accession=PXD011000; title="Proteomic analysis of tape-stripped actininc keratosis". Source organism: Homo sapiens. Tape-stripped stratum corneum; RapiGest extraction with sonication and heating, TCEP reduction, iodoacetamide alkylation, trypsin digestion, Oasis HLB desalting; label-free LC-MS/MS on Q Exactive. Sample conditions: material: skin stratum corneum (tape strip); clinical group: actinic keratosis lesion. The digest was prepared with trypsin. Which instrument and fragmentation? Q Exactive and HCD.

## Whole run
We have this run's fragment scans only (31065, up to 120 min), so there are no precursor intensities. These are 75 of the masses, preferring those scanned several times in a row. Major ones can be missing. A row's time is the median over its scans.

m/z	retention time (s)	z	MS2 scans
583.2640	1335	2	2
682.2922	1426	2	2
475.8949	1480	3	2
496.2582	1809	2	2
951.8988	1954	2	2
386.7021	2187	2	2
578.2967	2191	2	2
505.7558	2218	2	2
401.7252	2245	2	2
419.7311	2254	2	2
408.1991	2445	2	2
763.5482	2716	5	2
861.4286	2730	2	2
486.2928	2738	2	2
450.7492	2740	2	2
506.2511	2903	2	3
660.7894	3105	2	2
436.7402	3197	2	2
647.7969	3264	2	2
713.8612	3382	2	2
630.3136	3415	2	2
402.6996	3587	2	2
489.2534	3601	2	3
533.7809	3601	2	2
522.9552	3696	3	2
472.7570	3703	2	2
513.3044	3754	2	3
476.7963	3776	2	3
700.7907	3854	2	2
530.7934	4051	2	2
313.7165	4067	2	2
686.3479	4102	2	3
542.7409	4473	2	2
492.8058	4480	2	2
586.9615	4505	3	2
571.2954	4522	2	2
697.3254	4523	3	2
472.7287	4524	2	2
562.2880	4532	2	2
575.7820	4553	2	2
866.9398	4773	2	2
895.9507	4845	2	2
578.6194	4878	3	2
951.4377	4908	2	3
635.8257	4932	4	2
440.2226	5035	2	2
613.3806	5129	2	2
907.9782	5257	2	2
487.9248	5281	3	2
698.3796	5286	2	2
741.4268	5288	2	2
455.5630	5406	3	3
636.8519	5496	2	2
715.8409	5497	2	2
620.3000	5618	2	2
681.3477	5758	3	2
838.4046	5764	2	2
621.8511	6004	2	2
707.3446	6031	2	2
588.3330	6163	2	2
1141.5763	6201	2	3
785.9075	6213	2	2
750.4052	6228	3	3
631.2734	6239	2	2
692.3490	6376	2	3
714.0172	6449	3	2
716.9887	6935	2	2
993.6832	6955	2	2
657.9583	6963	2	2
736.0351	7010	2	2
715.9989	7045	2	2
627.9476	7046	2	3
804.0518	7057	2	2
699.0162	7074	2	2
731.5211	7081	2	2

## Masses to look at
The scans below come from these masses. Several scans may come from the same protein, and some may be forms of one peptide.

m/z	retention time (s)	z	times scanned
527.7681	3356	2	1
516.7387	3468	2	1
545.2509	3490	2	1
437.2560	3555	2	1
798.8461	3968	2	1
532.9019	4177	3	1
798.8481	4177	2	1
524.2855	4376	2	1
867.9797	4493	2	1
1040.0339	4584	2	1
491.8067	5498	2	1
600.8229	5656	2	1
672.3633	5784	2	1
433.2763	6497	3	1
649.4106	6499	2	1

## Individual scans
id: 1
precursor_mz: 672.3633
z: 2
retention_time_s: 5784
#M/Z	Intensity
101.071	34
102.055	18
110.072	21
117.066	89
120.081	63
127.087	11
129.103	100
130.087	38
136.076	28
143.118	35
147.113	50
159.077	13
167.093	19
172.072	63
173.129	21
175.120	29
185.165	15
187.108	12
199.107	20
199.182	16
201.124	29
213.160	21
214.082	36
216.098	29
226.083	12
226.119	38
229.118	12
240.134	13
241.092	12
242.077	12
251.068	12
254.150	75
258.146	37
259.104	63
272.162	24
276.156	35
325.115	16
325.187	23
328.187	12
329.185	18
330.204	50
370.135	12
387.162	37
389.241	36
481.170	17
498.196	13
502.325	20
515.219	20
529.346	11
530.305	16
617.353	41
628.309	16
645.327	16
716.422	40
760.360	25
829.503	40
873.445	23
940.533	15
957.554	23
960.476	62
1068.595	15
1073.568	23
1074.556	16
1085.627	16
Candidate peptides:
* (cam)-SNQQLVDIIEK	low, 60%
Protein: Proteasome activator complex subunit 3 (PSME3, P61289), if the peptide is right
Assignments:
m/z 147.113: y1
m/z 276.156: y2
m/z 389.241: y3
m/z 502.325: y4
m/z 617.353: y5
m/z 716.422: y6
m/z 829.503: y7
m/z 957.554: y8
m/z 1085.627: y9
m/z 259.104: b2
m/z 387.162: b3
m/z 515.219: b4
m/z 628.309: b5
m/z 129.103: y1-H2O
m/z 130.087: y1-NH3
m/z 258.146: y2-H2O
m/z 940.533: y8-NH3
m/z 1068.595: y9-NH3
m/z 241.092: b2-H2O
m/z 242.077: b2-NH3
m/z 370.135: b3-NH3
m/z 498.196: b4-NH3
m/z 117.066: a1
m/z 328.187: internal LVD
m/z 101.071: Imm-Q
m/z 102.055: Imm-E

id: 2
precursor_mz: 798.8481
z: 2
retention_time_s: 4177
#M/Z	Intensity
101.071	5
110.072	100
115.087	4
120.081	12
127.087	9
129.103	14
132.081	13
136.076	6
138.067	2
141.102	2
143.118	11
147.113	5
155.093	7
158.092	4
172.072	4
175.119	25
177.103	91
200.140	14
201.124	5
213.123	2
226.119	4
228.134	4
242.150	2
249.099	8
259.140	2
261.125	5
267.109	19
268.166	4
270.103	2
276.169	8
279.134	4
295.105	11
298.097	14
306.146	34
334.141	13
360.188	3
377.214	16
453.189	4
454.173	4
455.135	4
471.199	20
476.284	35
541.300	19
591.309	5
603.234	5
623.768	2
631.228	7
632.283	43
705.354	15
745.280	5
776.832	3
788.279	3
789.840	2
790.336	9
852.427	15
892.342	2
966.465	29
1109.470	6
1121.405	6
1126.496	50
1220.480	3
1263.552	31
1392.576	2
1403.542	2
Candidate peptides:
* (cam)-FEHC(cam)NFNDVTTR	moderate, 65%
* FE(cam)HC(cam)NFNDVTTR	very low, 10%
The fragments leave the site open.
Protein: CD59 glycoprotein (CD59, P13987), if the peptide is right
Assignments for the first candidate:
m/z 175.119: y1
m/z 276.169: y2
m/z 377.214: y3
m/z 476.284: y4
m/z 591.309: y5
m/z 705.354: y6
m/z 852.427: y7
m/z 966.465: y8
m/z 1126.496: y9
m/z 1263.552: y10
m/z 632.283: y10++
m/z 334.141: b2
m/z 471.199: b3
m/z 631.228: b4
m/z 745.280: b5
m/z 892.342: b6
m/z 1121.405: b8
m/z 1220.480: b9
m/z 158.092: y1-NH3
m/z 259.140: y2-NH3
m/z 360.188: y3-NH3
m/z 1109.470: y9-NH3
m/z 623.768: y10-NH3++
m/z 453.189: b3-H2O
m/z 177.103: a1
m/z 306.146: a2
m/z 603.234: a4
m/z 789.840: precursor-H2O++
m/z 790.336: precursor-NH3++
m/z 201.124: internal VT
m/z 249.099: internal EH-H2O
m/z 267.109: internal EH
m/z 270.103: internal HC(cam)-CO
m/z 298.097: internal HC(cam)
m/z 110.072: Imm-H
m/z 120.081: Imm-F

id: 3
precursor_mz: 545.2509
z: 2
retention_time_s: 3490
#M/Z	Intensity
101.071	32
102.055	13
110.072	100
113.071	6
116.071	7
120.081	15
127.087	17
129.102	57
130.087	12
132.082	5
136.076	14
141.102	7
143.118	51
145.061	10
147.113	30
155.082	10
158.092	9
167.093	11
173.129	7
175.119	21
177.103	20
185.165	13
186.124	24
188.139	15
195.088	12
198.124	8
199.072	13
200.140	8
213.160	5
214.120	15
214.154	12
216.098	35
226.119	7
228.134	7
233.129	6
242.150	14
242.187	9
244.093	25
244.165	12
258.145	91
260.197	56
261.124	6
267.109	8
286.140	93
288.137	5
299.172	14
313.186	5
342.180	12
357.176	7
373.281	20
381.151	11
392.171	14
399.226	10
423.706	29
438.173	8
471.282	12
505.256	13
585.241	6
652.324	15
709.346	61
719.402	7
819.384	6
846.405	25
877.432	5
Candidate peptides:
* (cam)-GEHGFIGC(cam)R	moderate, 70%
Protein: Fascin (FSCN1, Q16658), if the peptide is right
Assignments:
m/z 175.119: y1
m/z 392.171: y3
m/z 505.256: y4
m/z 652.324: y5
m/z 709.346: y6
m/z 846.405: y7
m/z 423.706: y7++
m/z 244.093: b2
m/z 381.151: b3
m/z 438.173: b4
m/z 585.241: b5
m/z 158.092: y1-NH3
m/z 216.098: a2
m/z 102.055: Imm-E
m/z 110.072: Imm-H
m/z 120.081: Imm-F

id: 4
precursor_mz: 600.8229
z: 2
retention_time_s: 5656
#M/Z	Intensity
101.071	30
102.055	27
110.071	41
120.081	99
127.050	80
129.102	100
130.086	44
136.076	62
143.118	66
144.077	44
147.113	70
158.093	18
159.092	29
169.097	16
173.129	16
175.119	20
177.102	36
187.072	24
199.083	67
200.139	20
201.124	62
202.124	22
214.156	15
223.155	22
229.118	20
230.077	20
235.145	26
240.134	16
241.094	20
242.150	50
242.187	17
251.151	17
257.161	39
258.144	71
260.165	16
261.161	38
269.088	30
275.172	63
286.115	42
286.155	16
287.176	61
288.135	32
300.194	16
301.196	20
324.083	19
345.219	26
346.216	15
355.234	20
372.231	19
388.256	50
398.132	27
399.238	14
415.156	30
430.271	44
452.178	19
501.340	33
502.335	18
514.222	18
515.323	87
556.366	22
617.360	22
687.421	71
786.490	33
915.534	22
Candidate peptides:
* (cam)-NNEVWLIQK	moderate, 65%
Protein: Heme-binding protein 2 (HEBP2, Q9Y5Z4), if the peptide is right
Assignments:
m/z 147.113: y1
m/z 275.172: y2
m/z 388.256: y3
m/z 501.340: y4
m/z 687.421: y5
m/z 786.490: y6
m/z 915.534: y7
m/z 286.115: b2
m/z 415.156: b3
m/z 514.222: b4
m/z 129.102: y1-H2O
m/z 130.086: y1-NH3
m/z 257.161: y2-H2O
m/z 258.144: y2-NH3
m/z 269.088: b2-NH3
m/z 398.132: b3-NH3
m/z 144.077: a1
m/z 355.234: internal LIQ
m/z 399.238: internal VWL
m/z 101.071: Imm-Q
m/z 102.055: Imm-E
m/z 159.092: Imm-W

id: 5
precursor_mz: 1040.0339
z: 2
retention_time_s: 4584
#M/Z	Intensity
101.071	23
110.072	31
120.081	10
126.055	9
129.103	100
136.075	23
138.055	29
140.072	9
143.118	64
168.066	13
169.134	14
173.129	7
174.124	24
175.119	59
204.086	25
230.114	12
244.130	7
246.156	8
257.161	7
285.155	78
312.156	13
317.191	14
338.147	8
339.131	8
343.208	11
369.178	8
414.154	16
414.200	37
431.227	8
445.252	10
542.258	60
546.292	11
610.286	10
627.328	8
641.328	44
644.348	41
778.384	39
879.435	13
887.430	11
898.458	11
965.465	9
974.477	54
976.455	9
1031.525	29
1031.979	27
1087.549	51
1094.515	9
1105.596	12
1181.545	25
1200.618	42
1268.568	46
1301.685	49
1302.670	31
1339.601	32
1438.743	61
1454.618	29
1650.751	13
Candidate peptides:
* (cam)-VQEQVHTLLSQDQAQAAR	moderate, 75%
Protein: Cytoskeleton-associated protein 4 (CKAP4, Q07065), if the peptide is right
Assignments:
m/z 175.119: y1
m/z 246.156: y2
m/z 317.191: y3
m/z 445.252: y4
m/z 644.348: y6
m/z 887.430: y8
m/z 974.477: y9
m/z 1087.549: y10
m/z 1200.618: y11
m/z 1301.685: y12
m/z 1438.743: y13
m/z 285.155: b2
m/z 414.200: b3
m/z 542.258: b4
m/z 641.328: b5
m/z 778.384: b6
m/z 879.435: b7
m/z 1105.596: b9
m/z 627.328: y6-NH3
m/z 1302.670: b11-H2O
m/z 129.103: a1
m/z 257.161: a2
m/z 1031.525: precursor-NH3++
m/z 101.071: Imm-Q
m/z 110.072: Imm-H

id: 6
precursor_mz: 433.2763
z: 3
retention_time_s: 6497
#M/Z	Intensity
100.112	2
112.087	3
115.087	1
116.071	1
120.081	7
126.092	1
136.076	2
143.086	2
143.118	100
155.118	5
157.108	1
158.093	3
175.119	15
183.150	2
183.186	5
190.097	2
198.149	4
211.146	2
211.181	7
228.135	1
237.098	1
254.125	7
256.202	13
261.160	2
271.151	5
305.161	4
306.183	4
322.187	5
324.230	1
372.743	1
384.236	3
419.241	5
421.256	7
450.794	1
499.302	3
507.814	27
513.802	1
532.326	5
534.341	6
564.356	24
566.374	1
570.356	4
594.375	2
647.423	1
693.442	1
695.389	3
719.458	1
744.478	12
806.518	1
Candidate peptides:
* (cam)-LINRPIIVFR	high, 90%
Protein: Fascin (FSCN1, Q16658)
Assignments:
m/z 175.119: y1
m/z 322.187: y2
m/z 421.256: y3
m/z 534.341: y4
m/z 647.423: y5
m/z 744.478: y6
m/z 372.743: y6++
m/z 450.794: y7++
m/z 507.814: y8++
m/z 564.356: y9++
m/z 157.108: y1-H2O
m/z 158.093: y1-NH3
m/z 305.161: y2-NH3
m/z 499.302: y8-NH3++
m/z 143.118: a1
m/z 256.202: a2
m/z 183.150: internal PI-CO
m/z 211.146: internal PI
m/z 228.135: internal IN
m/z 271.151: internal NR
m/z 324.230: internal PII
m/z 384.236: internal INR
m/z 112.087: Imm-R-NH3
m/z 120.081: Imm-F

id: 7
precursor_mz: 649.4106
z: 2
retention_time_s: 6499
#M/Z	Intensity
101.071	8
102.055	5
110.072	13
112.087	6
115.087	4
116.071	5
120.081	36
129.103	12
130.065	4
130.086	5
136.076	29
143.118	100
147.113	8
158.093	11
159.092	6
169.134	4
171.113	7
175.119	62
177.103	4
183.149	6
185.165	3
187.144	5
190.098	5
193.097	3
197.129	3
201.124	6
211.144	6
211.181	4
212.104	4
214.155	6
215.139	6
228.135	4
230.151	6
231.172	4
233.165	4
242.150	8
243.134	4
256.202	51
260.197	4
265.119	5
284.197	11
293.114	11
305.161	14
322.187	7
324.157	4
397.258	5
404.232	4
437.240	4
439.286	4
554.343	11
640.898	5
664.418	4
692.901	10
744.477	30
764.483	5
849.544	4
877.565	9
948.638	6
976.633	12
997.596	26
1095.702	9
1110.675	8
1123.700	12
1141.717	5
The same neutral mass as scan 6, in a different charge state and at about the same time. Recurring here: scan 6's y1, y2 and y6.
Candidate peptides:
* (cam)-LINRPIIVFR	moderate, 80%
Protein: Fascin (FSCN1, Q16658), if the peptide is right
Assignments:
m/z 175.119: y1
m/z 322.187: y2
m/z 744.477: y6
m/z 171.113: b1
m/z 284.197: b2
m/z 554.343: b4
m/z 764.483: b6
m/z 877.565: b7
m/z 439.286: b7++
m/z 976.633: b8
m/z 1123.700: b9
m/z 158.093: y1-NH3
m/z 305.161: y2-NH3
m/z 404.232: y3-NH3
m/z 997.596: y8-NH3
m/z 1110.675: y9-NH3
m/z 143.118: a1
m/z 256.202: a2
m/z 948.638: a8
m/z 1095.702: a9
m/z 640.898: precursor-NH3++
m/z 183.149: internal PI-CO
m/z 211.144: internal PI
m/z 228.135: internal IN
m/z 112.087: Imm-R-NH3
m/z 120.081: Imm-F

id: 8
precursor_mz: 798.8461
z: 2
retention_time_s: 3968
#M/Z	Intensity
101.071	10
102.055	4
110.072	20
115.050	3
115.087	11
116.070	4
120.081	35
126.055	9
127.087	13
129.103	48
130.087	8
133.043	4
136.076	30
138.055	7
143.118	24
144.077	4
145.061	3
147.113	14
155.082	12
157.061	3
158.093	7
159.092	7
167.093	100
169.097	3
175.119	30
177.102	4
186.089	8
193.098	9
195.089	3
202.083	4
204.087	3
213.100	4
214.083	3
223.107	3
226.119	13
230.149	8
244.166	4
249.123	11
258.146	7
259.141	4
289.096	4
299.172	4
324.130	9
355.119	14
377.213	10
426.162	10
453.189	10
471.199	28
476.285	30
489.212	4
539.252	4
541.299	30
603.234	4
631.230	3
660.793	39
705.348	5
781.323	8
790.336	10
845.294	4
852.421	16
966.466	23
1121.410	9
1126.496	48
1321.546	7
Candidate peptides:
* FEH(cam)C(cam)NFNDVTTR	moderate, 75%
Protein: CD59 glycoprotein (CD59, P13987), if the peptide is right
Assignments:
m/z 175.119: y1
m/z 377.213: y3
m/z 476.285: y4
m/z 705.348: y6
m/z 852.421: y7
m/z 966.466: y8
m/z 1126.496: y9
m/z 660.793: y10++
m/z 471.199: b3
m/z 631.230: b4
m/z 1121.410: b8
m/z 158.093: y1-NH3
m/z 259.141: y2-NH3
m/z 453.189: b3-H2O
m/z 249.123: a2
m/z 603.234: a4
m/z 790.336: precursor-NH3++
m/z 324.130: internal EH(cam)
m/z 355.119: internal H(cam)C(cam)
m/z 102.055: Imm-E
m/z 110.072: Imm-H
m/z 120.081: Imm-F
m/z 133.043: Imm-C(cam)

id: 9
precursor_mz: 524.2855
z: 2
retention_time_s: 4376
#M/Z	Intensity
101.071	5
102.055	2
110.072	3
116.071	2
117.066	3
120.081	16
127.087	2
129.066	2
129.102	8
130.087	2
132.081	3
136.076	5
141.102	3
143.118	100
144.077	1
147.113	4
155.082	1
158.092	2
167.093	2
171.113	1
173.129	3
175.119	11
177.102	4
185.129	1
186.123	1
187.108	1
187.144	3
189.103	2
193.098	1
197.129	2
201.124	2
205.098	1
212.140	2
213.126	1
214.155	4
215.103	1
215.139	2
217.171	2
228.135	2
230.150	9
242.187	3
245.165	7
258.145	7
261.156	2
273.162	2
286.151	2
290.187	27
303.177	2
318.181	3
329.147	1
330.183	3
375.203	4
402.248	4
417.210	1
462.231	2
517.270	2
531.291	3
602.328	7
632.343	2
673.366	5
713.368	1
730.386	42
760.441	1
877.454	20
Candidate peptides:
* (cam)-LFGAAEVQR	high, 85%
Protein: Spectrin alpha chain, non-erythrocytic 1 (SPTAN1, Q13813)
Assignments:
m/z 175.119: y1
m/z 303.177: y2
m/z 402.248: y3
m/z 531.291: y4
m/z 602.328: y5
m/z 673.366: y6
m/z 730.386: y7
m/z 877.454: y8
m/z 171.113: b1
m/z 318.181: b2
m/z 375.203: b3
m/z 158.092: y1-NH3
m/z 286.151: y2-NH3
m/z 143.118: a1
m/z 290.187: a2
m/z 129.066: internal GA
m/z 177.102: internal FG-CO
m/z 205.098: internal FG
m/z 228.135: internal VQ
m/z 329.147: internal GAAE
m/z 101.071: Imm-Q
m/z 102.055: Imm-E
m/z 120.081: Imm-F

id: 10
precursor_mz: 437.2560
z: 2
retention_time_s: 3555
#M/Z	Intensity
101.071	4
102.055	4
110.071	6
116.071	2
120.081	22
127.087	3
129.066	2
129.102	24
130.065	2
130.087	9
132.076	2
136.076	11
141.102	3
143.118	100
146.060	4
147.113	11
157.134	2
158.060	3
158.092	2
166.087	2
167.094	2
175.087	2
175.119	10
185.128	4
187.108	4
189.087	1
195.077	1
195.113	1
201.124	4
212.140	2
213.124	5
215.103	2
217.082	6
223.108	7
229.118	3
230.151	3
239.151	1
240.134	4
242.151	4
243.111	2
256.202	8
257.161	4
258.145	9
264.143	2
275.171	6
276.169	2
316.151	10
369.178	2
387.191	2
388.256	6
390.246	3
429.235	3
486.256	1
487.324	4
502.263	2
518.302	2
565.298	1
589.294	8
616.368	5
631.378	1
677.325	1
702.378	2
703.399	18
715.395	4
Candidate peptides:
* (cam)-ISEVLQK	high, 85%
Protein: Cytoskeleton-associated protein 4 (CKAP4, Q07065)
Assignments:
m/z 147.113: y1
m/z 275.171: y2
m/z 388.256: y3
m/z 487.324: y4
m/z 616.368: y5
m/z 703.399: y6
m/z 258.145: b2
m/z 387.191: b3
m/z 486.256: b4
m/z 129.102: y1-H2O
m/z 130.087: y1-NH3
m/z 257.161: y2-H2O
m/z 240.134: b2-H2O
m/z 369.178: b3-H2O
m/z 143.118: a1
m/z 230.151: a2
m/z 189.087: internal SE-CO
m/z 201.124: internal EV-CO
m/z 217.082: internal SE
m/z 229.118: internal EV
m/z 242.151: internal LQ
m/z 316.151: internal SEV
m/z 429.235: internal SEVL
m/z 101.071: Imm-Q
m/z 102.055: Imm-E

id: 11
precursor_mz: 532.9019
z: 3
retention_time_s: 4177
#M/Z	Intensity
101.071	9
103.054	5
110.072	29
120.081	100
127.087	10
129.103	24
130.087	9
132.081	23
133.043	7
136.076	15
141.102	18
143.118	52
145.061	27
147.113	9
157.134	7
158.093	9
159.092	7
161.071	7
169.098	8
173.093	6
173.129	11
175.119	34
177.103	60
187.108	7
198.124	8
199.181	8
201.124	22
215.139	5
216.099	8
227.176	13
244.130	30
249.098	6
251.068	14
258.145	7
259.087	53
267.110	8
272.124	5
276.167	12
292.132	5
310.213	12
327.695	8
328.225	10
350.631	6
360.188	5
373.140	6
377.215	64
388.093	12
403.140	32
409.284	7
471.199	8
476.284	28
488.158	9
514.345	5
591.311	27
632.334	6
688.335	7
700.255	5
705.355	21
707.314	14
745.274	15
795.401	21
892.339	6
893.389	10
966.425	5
Candidate peptides:
* (cam)-FEHC(cam)NFNDVTTR	low, 55%
* FEH(cam)C(cam)NFNDVTTR	very low, 15%
The fragments leave the site open.
Protein: CD59 glycoprotein (CD59, P13987), if the peptide is right
Assignments for the first candidate:
m/z 175.119: y1
m/z 276.167: y2
m/z 377.215: y3
m/z 476.284: y4
m/z 591.311: y5
m/z 705.355: y6
m/z 471.199: b3
m/z 745.274: b5
m/z 373.140: b5++
m/z 892.339: b6
m/z 158.093: y1-NH3
m/z 360.188: y3-NH3
m/z 177.103: a1
m/z 173.129: internal VT-CO
m/z 201.124: internal VT
m/z 249.098: internal EH-H2O
m/z 267.110: internal EH
m/z 110.072: Imm-H
m/z 120.081: Imm-F
m/z 133.043: Imm-C(cam)

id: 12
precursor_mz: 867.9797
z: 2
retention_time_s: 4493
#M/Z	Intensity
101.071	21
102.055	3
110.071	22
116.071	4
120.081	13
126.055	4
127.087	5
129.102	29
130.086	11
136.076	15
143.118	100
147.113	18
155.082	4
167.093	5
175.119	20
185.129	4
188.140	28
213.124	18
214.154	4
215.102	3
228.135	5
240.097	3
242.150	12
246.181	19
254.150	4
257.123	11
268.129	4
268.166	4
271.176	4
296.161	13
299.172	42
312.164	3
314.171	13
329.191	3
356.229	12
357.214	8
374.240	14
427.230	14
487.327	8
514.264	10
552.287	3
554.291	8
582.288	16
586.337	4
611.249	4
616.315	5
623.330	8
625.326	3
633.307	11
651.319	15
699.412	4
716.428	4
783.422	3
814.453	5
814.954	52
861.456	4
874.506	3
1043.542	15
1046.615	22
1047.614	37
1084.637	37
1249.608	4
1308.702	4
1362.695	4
Candidate peptides:
* (cam)-LQQSHPLSATQIQVK	moderate, 75%
Protein: Spectrin alpha chain, non-erythrocytic 1 (SPTAN1, Q13813), if the peptide is right
Assignments:
m/z 147.113: y1
m/z 246.181: y2
m/z 374.240: y3
m/z 487.327: y4
m/z 716.428: y6
m/z 874.506: y8
m/z 1084.637: y10
m/z 299.172: b2
m/z 427.230: b3
m/z 514.264: b4
m/z 651.319: b5
m/z 861.456: b7
m/z 129.102: y1-H2O
m/z 130.086: y1-NH3
m/z 356.229: y3-H2O
m/z 357.214: y3-NH3
m/z 699.412: y6-NH3
m/z 633.307: b5-H2O
m/z 552.287: b10-NH3++
m/z 616.315: b11-NH3++
m/z 143.118: a1
m/z 271.176: a2
m/z 623.330: a5
m/z 214.154: internal QI-CO
m/z 228.135: internal QV
m/z 242.150: internal QI
m/z 257.123: internal QQ
m/z 101.071: Imm-Q
m/z 110.071: Imm-H

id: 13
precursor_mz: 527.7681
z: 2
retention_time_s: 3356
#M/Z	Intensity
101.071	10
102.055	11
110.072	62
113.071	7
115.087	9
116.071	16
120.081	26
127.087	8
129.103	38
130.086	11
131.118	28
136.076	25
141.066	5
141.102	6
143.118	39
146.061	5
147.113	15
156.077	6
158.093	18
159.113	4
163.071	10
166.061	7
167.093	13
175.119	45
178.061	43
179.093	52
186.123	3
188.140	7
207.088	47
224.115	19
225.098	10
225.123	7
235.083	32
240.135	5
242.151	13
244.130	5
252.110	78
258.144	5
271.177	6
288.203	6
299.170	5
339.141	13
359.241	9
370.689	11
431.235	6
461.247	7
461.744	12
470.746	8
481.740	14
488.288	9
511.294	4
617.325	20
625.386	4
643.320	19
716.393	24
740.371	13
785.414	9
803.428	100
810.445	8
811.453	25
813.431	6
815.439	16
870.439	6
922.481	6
Candidate peptides:
* (cam)-GHSVEEALR	low, 55%
* GH(cam)SVEEALR	very low, 20%
The fragments leave the site open.
Protein: Epiplakin (EPPK1, P58107), if the peptide is right
Assignments for the first candidate:
m/z 175.119: y1
m/z 288.203: y2
m/z 359.241: y3
m/z 488.288: y4
m/z 617.325: y5
m/z 716.393: y6
m/z 803.428: y7
m/z 470.746: y8++
m/z 252.110: b2
m/z 339.141: b3
m/z 158.093: y1-NH3
m/z 271.177: y2-NH3
m/z 785.414: y7-H2O
m/z 922.481: y8-H2O
m/z 461.744: y8-H2O++
m/z 224.115: a2
m/z 102.055: Imm-E
m/z 110.072: Imm-H

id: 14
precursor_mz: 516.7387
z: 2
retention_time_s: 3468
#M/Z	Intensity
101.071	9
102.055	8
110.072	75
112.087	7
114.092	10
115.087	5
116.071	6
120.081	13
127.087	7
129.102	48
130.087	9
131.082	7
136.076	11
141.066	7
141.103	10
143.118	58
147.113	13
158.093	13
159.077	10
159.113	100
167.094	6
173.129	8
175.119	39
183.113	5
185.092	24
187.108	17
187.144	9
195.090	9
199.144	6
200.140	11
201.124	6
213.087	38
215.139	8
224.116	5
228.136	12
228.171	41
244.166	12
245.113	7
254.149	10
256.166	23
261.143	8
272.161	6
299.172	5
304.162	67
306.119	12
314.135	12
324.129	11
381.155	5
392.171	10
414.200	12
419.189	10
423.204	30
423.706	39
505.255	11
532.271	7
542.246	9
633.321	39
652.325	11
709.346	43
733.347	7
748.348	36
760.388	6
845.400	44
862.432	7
Candidate peptides:
* GEHGFIGC(cam)R	very high, 99%
Protein: Fascin (FSCN1, Q16658)
Assignments:
m/z 175.119: y1
m/z 392.171: y3
m/z 505.255: y4
m/z 652.325: y5
m/z 709.346: y6
m/z 423.706: y7++
m/z 324.129: b3
m/z 381.155: b4
m/z 158.093: y1-NH3
m/z 306.119: b3-H2O
m/z 159.077: a2
m/z 102.055: Imm-E
m/z 110.072: Imm-H
m/z 112.087: Imm-R-NH3
m/z 120.081: Imm-F

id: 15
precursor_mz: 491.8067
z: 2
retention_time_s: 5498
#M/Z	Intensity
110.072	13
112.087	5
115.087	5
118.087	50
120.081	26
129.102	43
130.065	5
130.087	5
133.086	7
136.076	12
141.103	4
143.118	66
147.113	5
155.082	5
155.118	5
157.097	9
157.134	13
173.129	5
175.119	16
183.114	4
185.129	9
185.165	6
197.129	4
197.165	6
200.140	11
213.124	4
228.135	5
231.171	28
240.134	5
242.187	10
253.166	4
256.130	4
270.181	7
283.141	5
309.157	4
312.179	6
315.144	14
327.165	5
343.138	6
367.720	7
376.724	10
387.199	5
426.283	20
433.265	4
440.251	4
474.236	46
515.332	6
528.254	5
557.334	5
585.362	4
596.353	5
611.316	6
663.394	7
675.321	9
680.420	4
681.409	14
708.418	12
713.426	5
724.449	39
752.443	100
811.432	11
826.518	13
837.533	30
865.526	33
Candidate peptides:
* GVLRPGTALV	very high, 99%
Protein: Epiplakin (EPPK1, P58107)
Assignments:
m/z 118.087: y1
m/z 231.171: y2
m/z 557.334: y6
m/z 713.426: y7
m/z 826.518: y8
m/z 157.097: b2
m/z 270.181: b3
m/z 426.283: b4
m/z 681.409: b7
m/z 752.443: b8
m/z 376.724: b8++
m/z 865.526: b9
m/z 433.265: b9++
m/z 253.166: b5-H2O++
m/z 663.394: b7-H2O
m/z 367.720: b8-H2O++
m/z 129.102: a2
m/z 242.187: a3
m/z 724.449: a8
m/z 837.533: a9
m/z 155.082: internal PG
m/z 157.134: internal AL-CO
m/z 185.129: internal AL
m/z 256.130: internal PGT
m/z 327.165: internal PGTA
m/z 440.251: internal PGTAL
m/z 112.087: Imm-R-NH3

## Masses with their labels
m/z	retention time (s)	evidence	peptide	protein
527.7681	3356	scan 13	(cam)-GHSVEEALR (uncertain)	EPPK1, if the peptide is right
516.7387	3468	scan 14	GEHGFIGC(cam)R	FSCN1
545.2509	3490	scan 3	(cam)-GEHGFIGC(cam)R (uncertain)	FSCN1, if the peptide is right
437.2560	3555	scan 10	(cam)-ISEVLQK	CKAP4
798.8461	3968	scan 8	FEH(cam)C(cam)NFNDVTTR (uncertain)	CD59, if the peptide is right
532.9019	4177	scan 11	(cam)-FEHC(cam)NFNDVTTR (uncertain)	CD59, if the peptide is right
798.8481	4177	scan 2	(cam)-FEHC(cam)NFNDVTTR (uncertain)	CD59, if the peptide is right
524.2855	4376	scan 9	(cam)-LFGAAEVQR	SPTAN1
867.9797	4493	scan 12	(cam)-LQQSHPLSATQIQVK (uncertain)	SPTAN1, if the peptide is right
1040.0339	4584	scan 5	(cam)-VQEQVHTLLSQDQAQAAR (uncertain)	CKAP4, if the peptide is right
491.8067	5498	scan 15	GVLRPGTALV	EPPK1
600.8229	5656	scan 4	(cam)-NNEVWLIQK (uncertain)	HEBP2, if the peptide is right
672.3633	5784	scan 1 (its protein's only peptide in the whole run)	(cam)-SNQQLVDIIEK (uncertain)	PSME3, if the peptide is right (rests on one peptide)
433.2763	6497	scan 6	(cam)-LINRPIIVFR	FSCN1
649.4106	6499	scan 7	(cam)-LINRPIIVFR (uncertain)	FSCN1, if the peptide is right

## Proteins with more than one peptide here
- Scans 6 and 14: 2 peptides of Fascin (FSCN1, Q16658). These scans cover residues 380-398 of its 493 residues. Scans 3 and 7 may belong here too.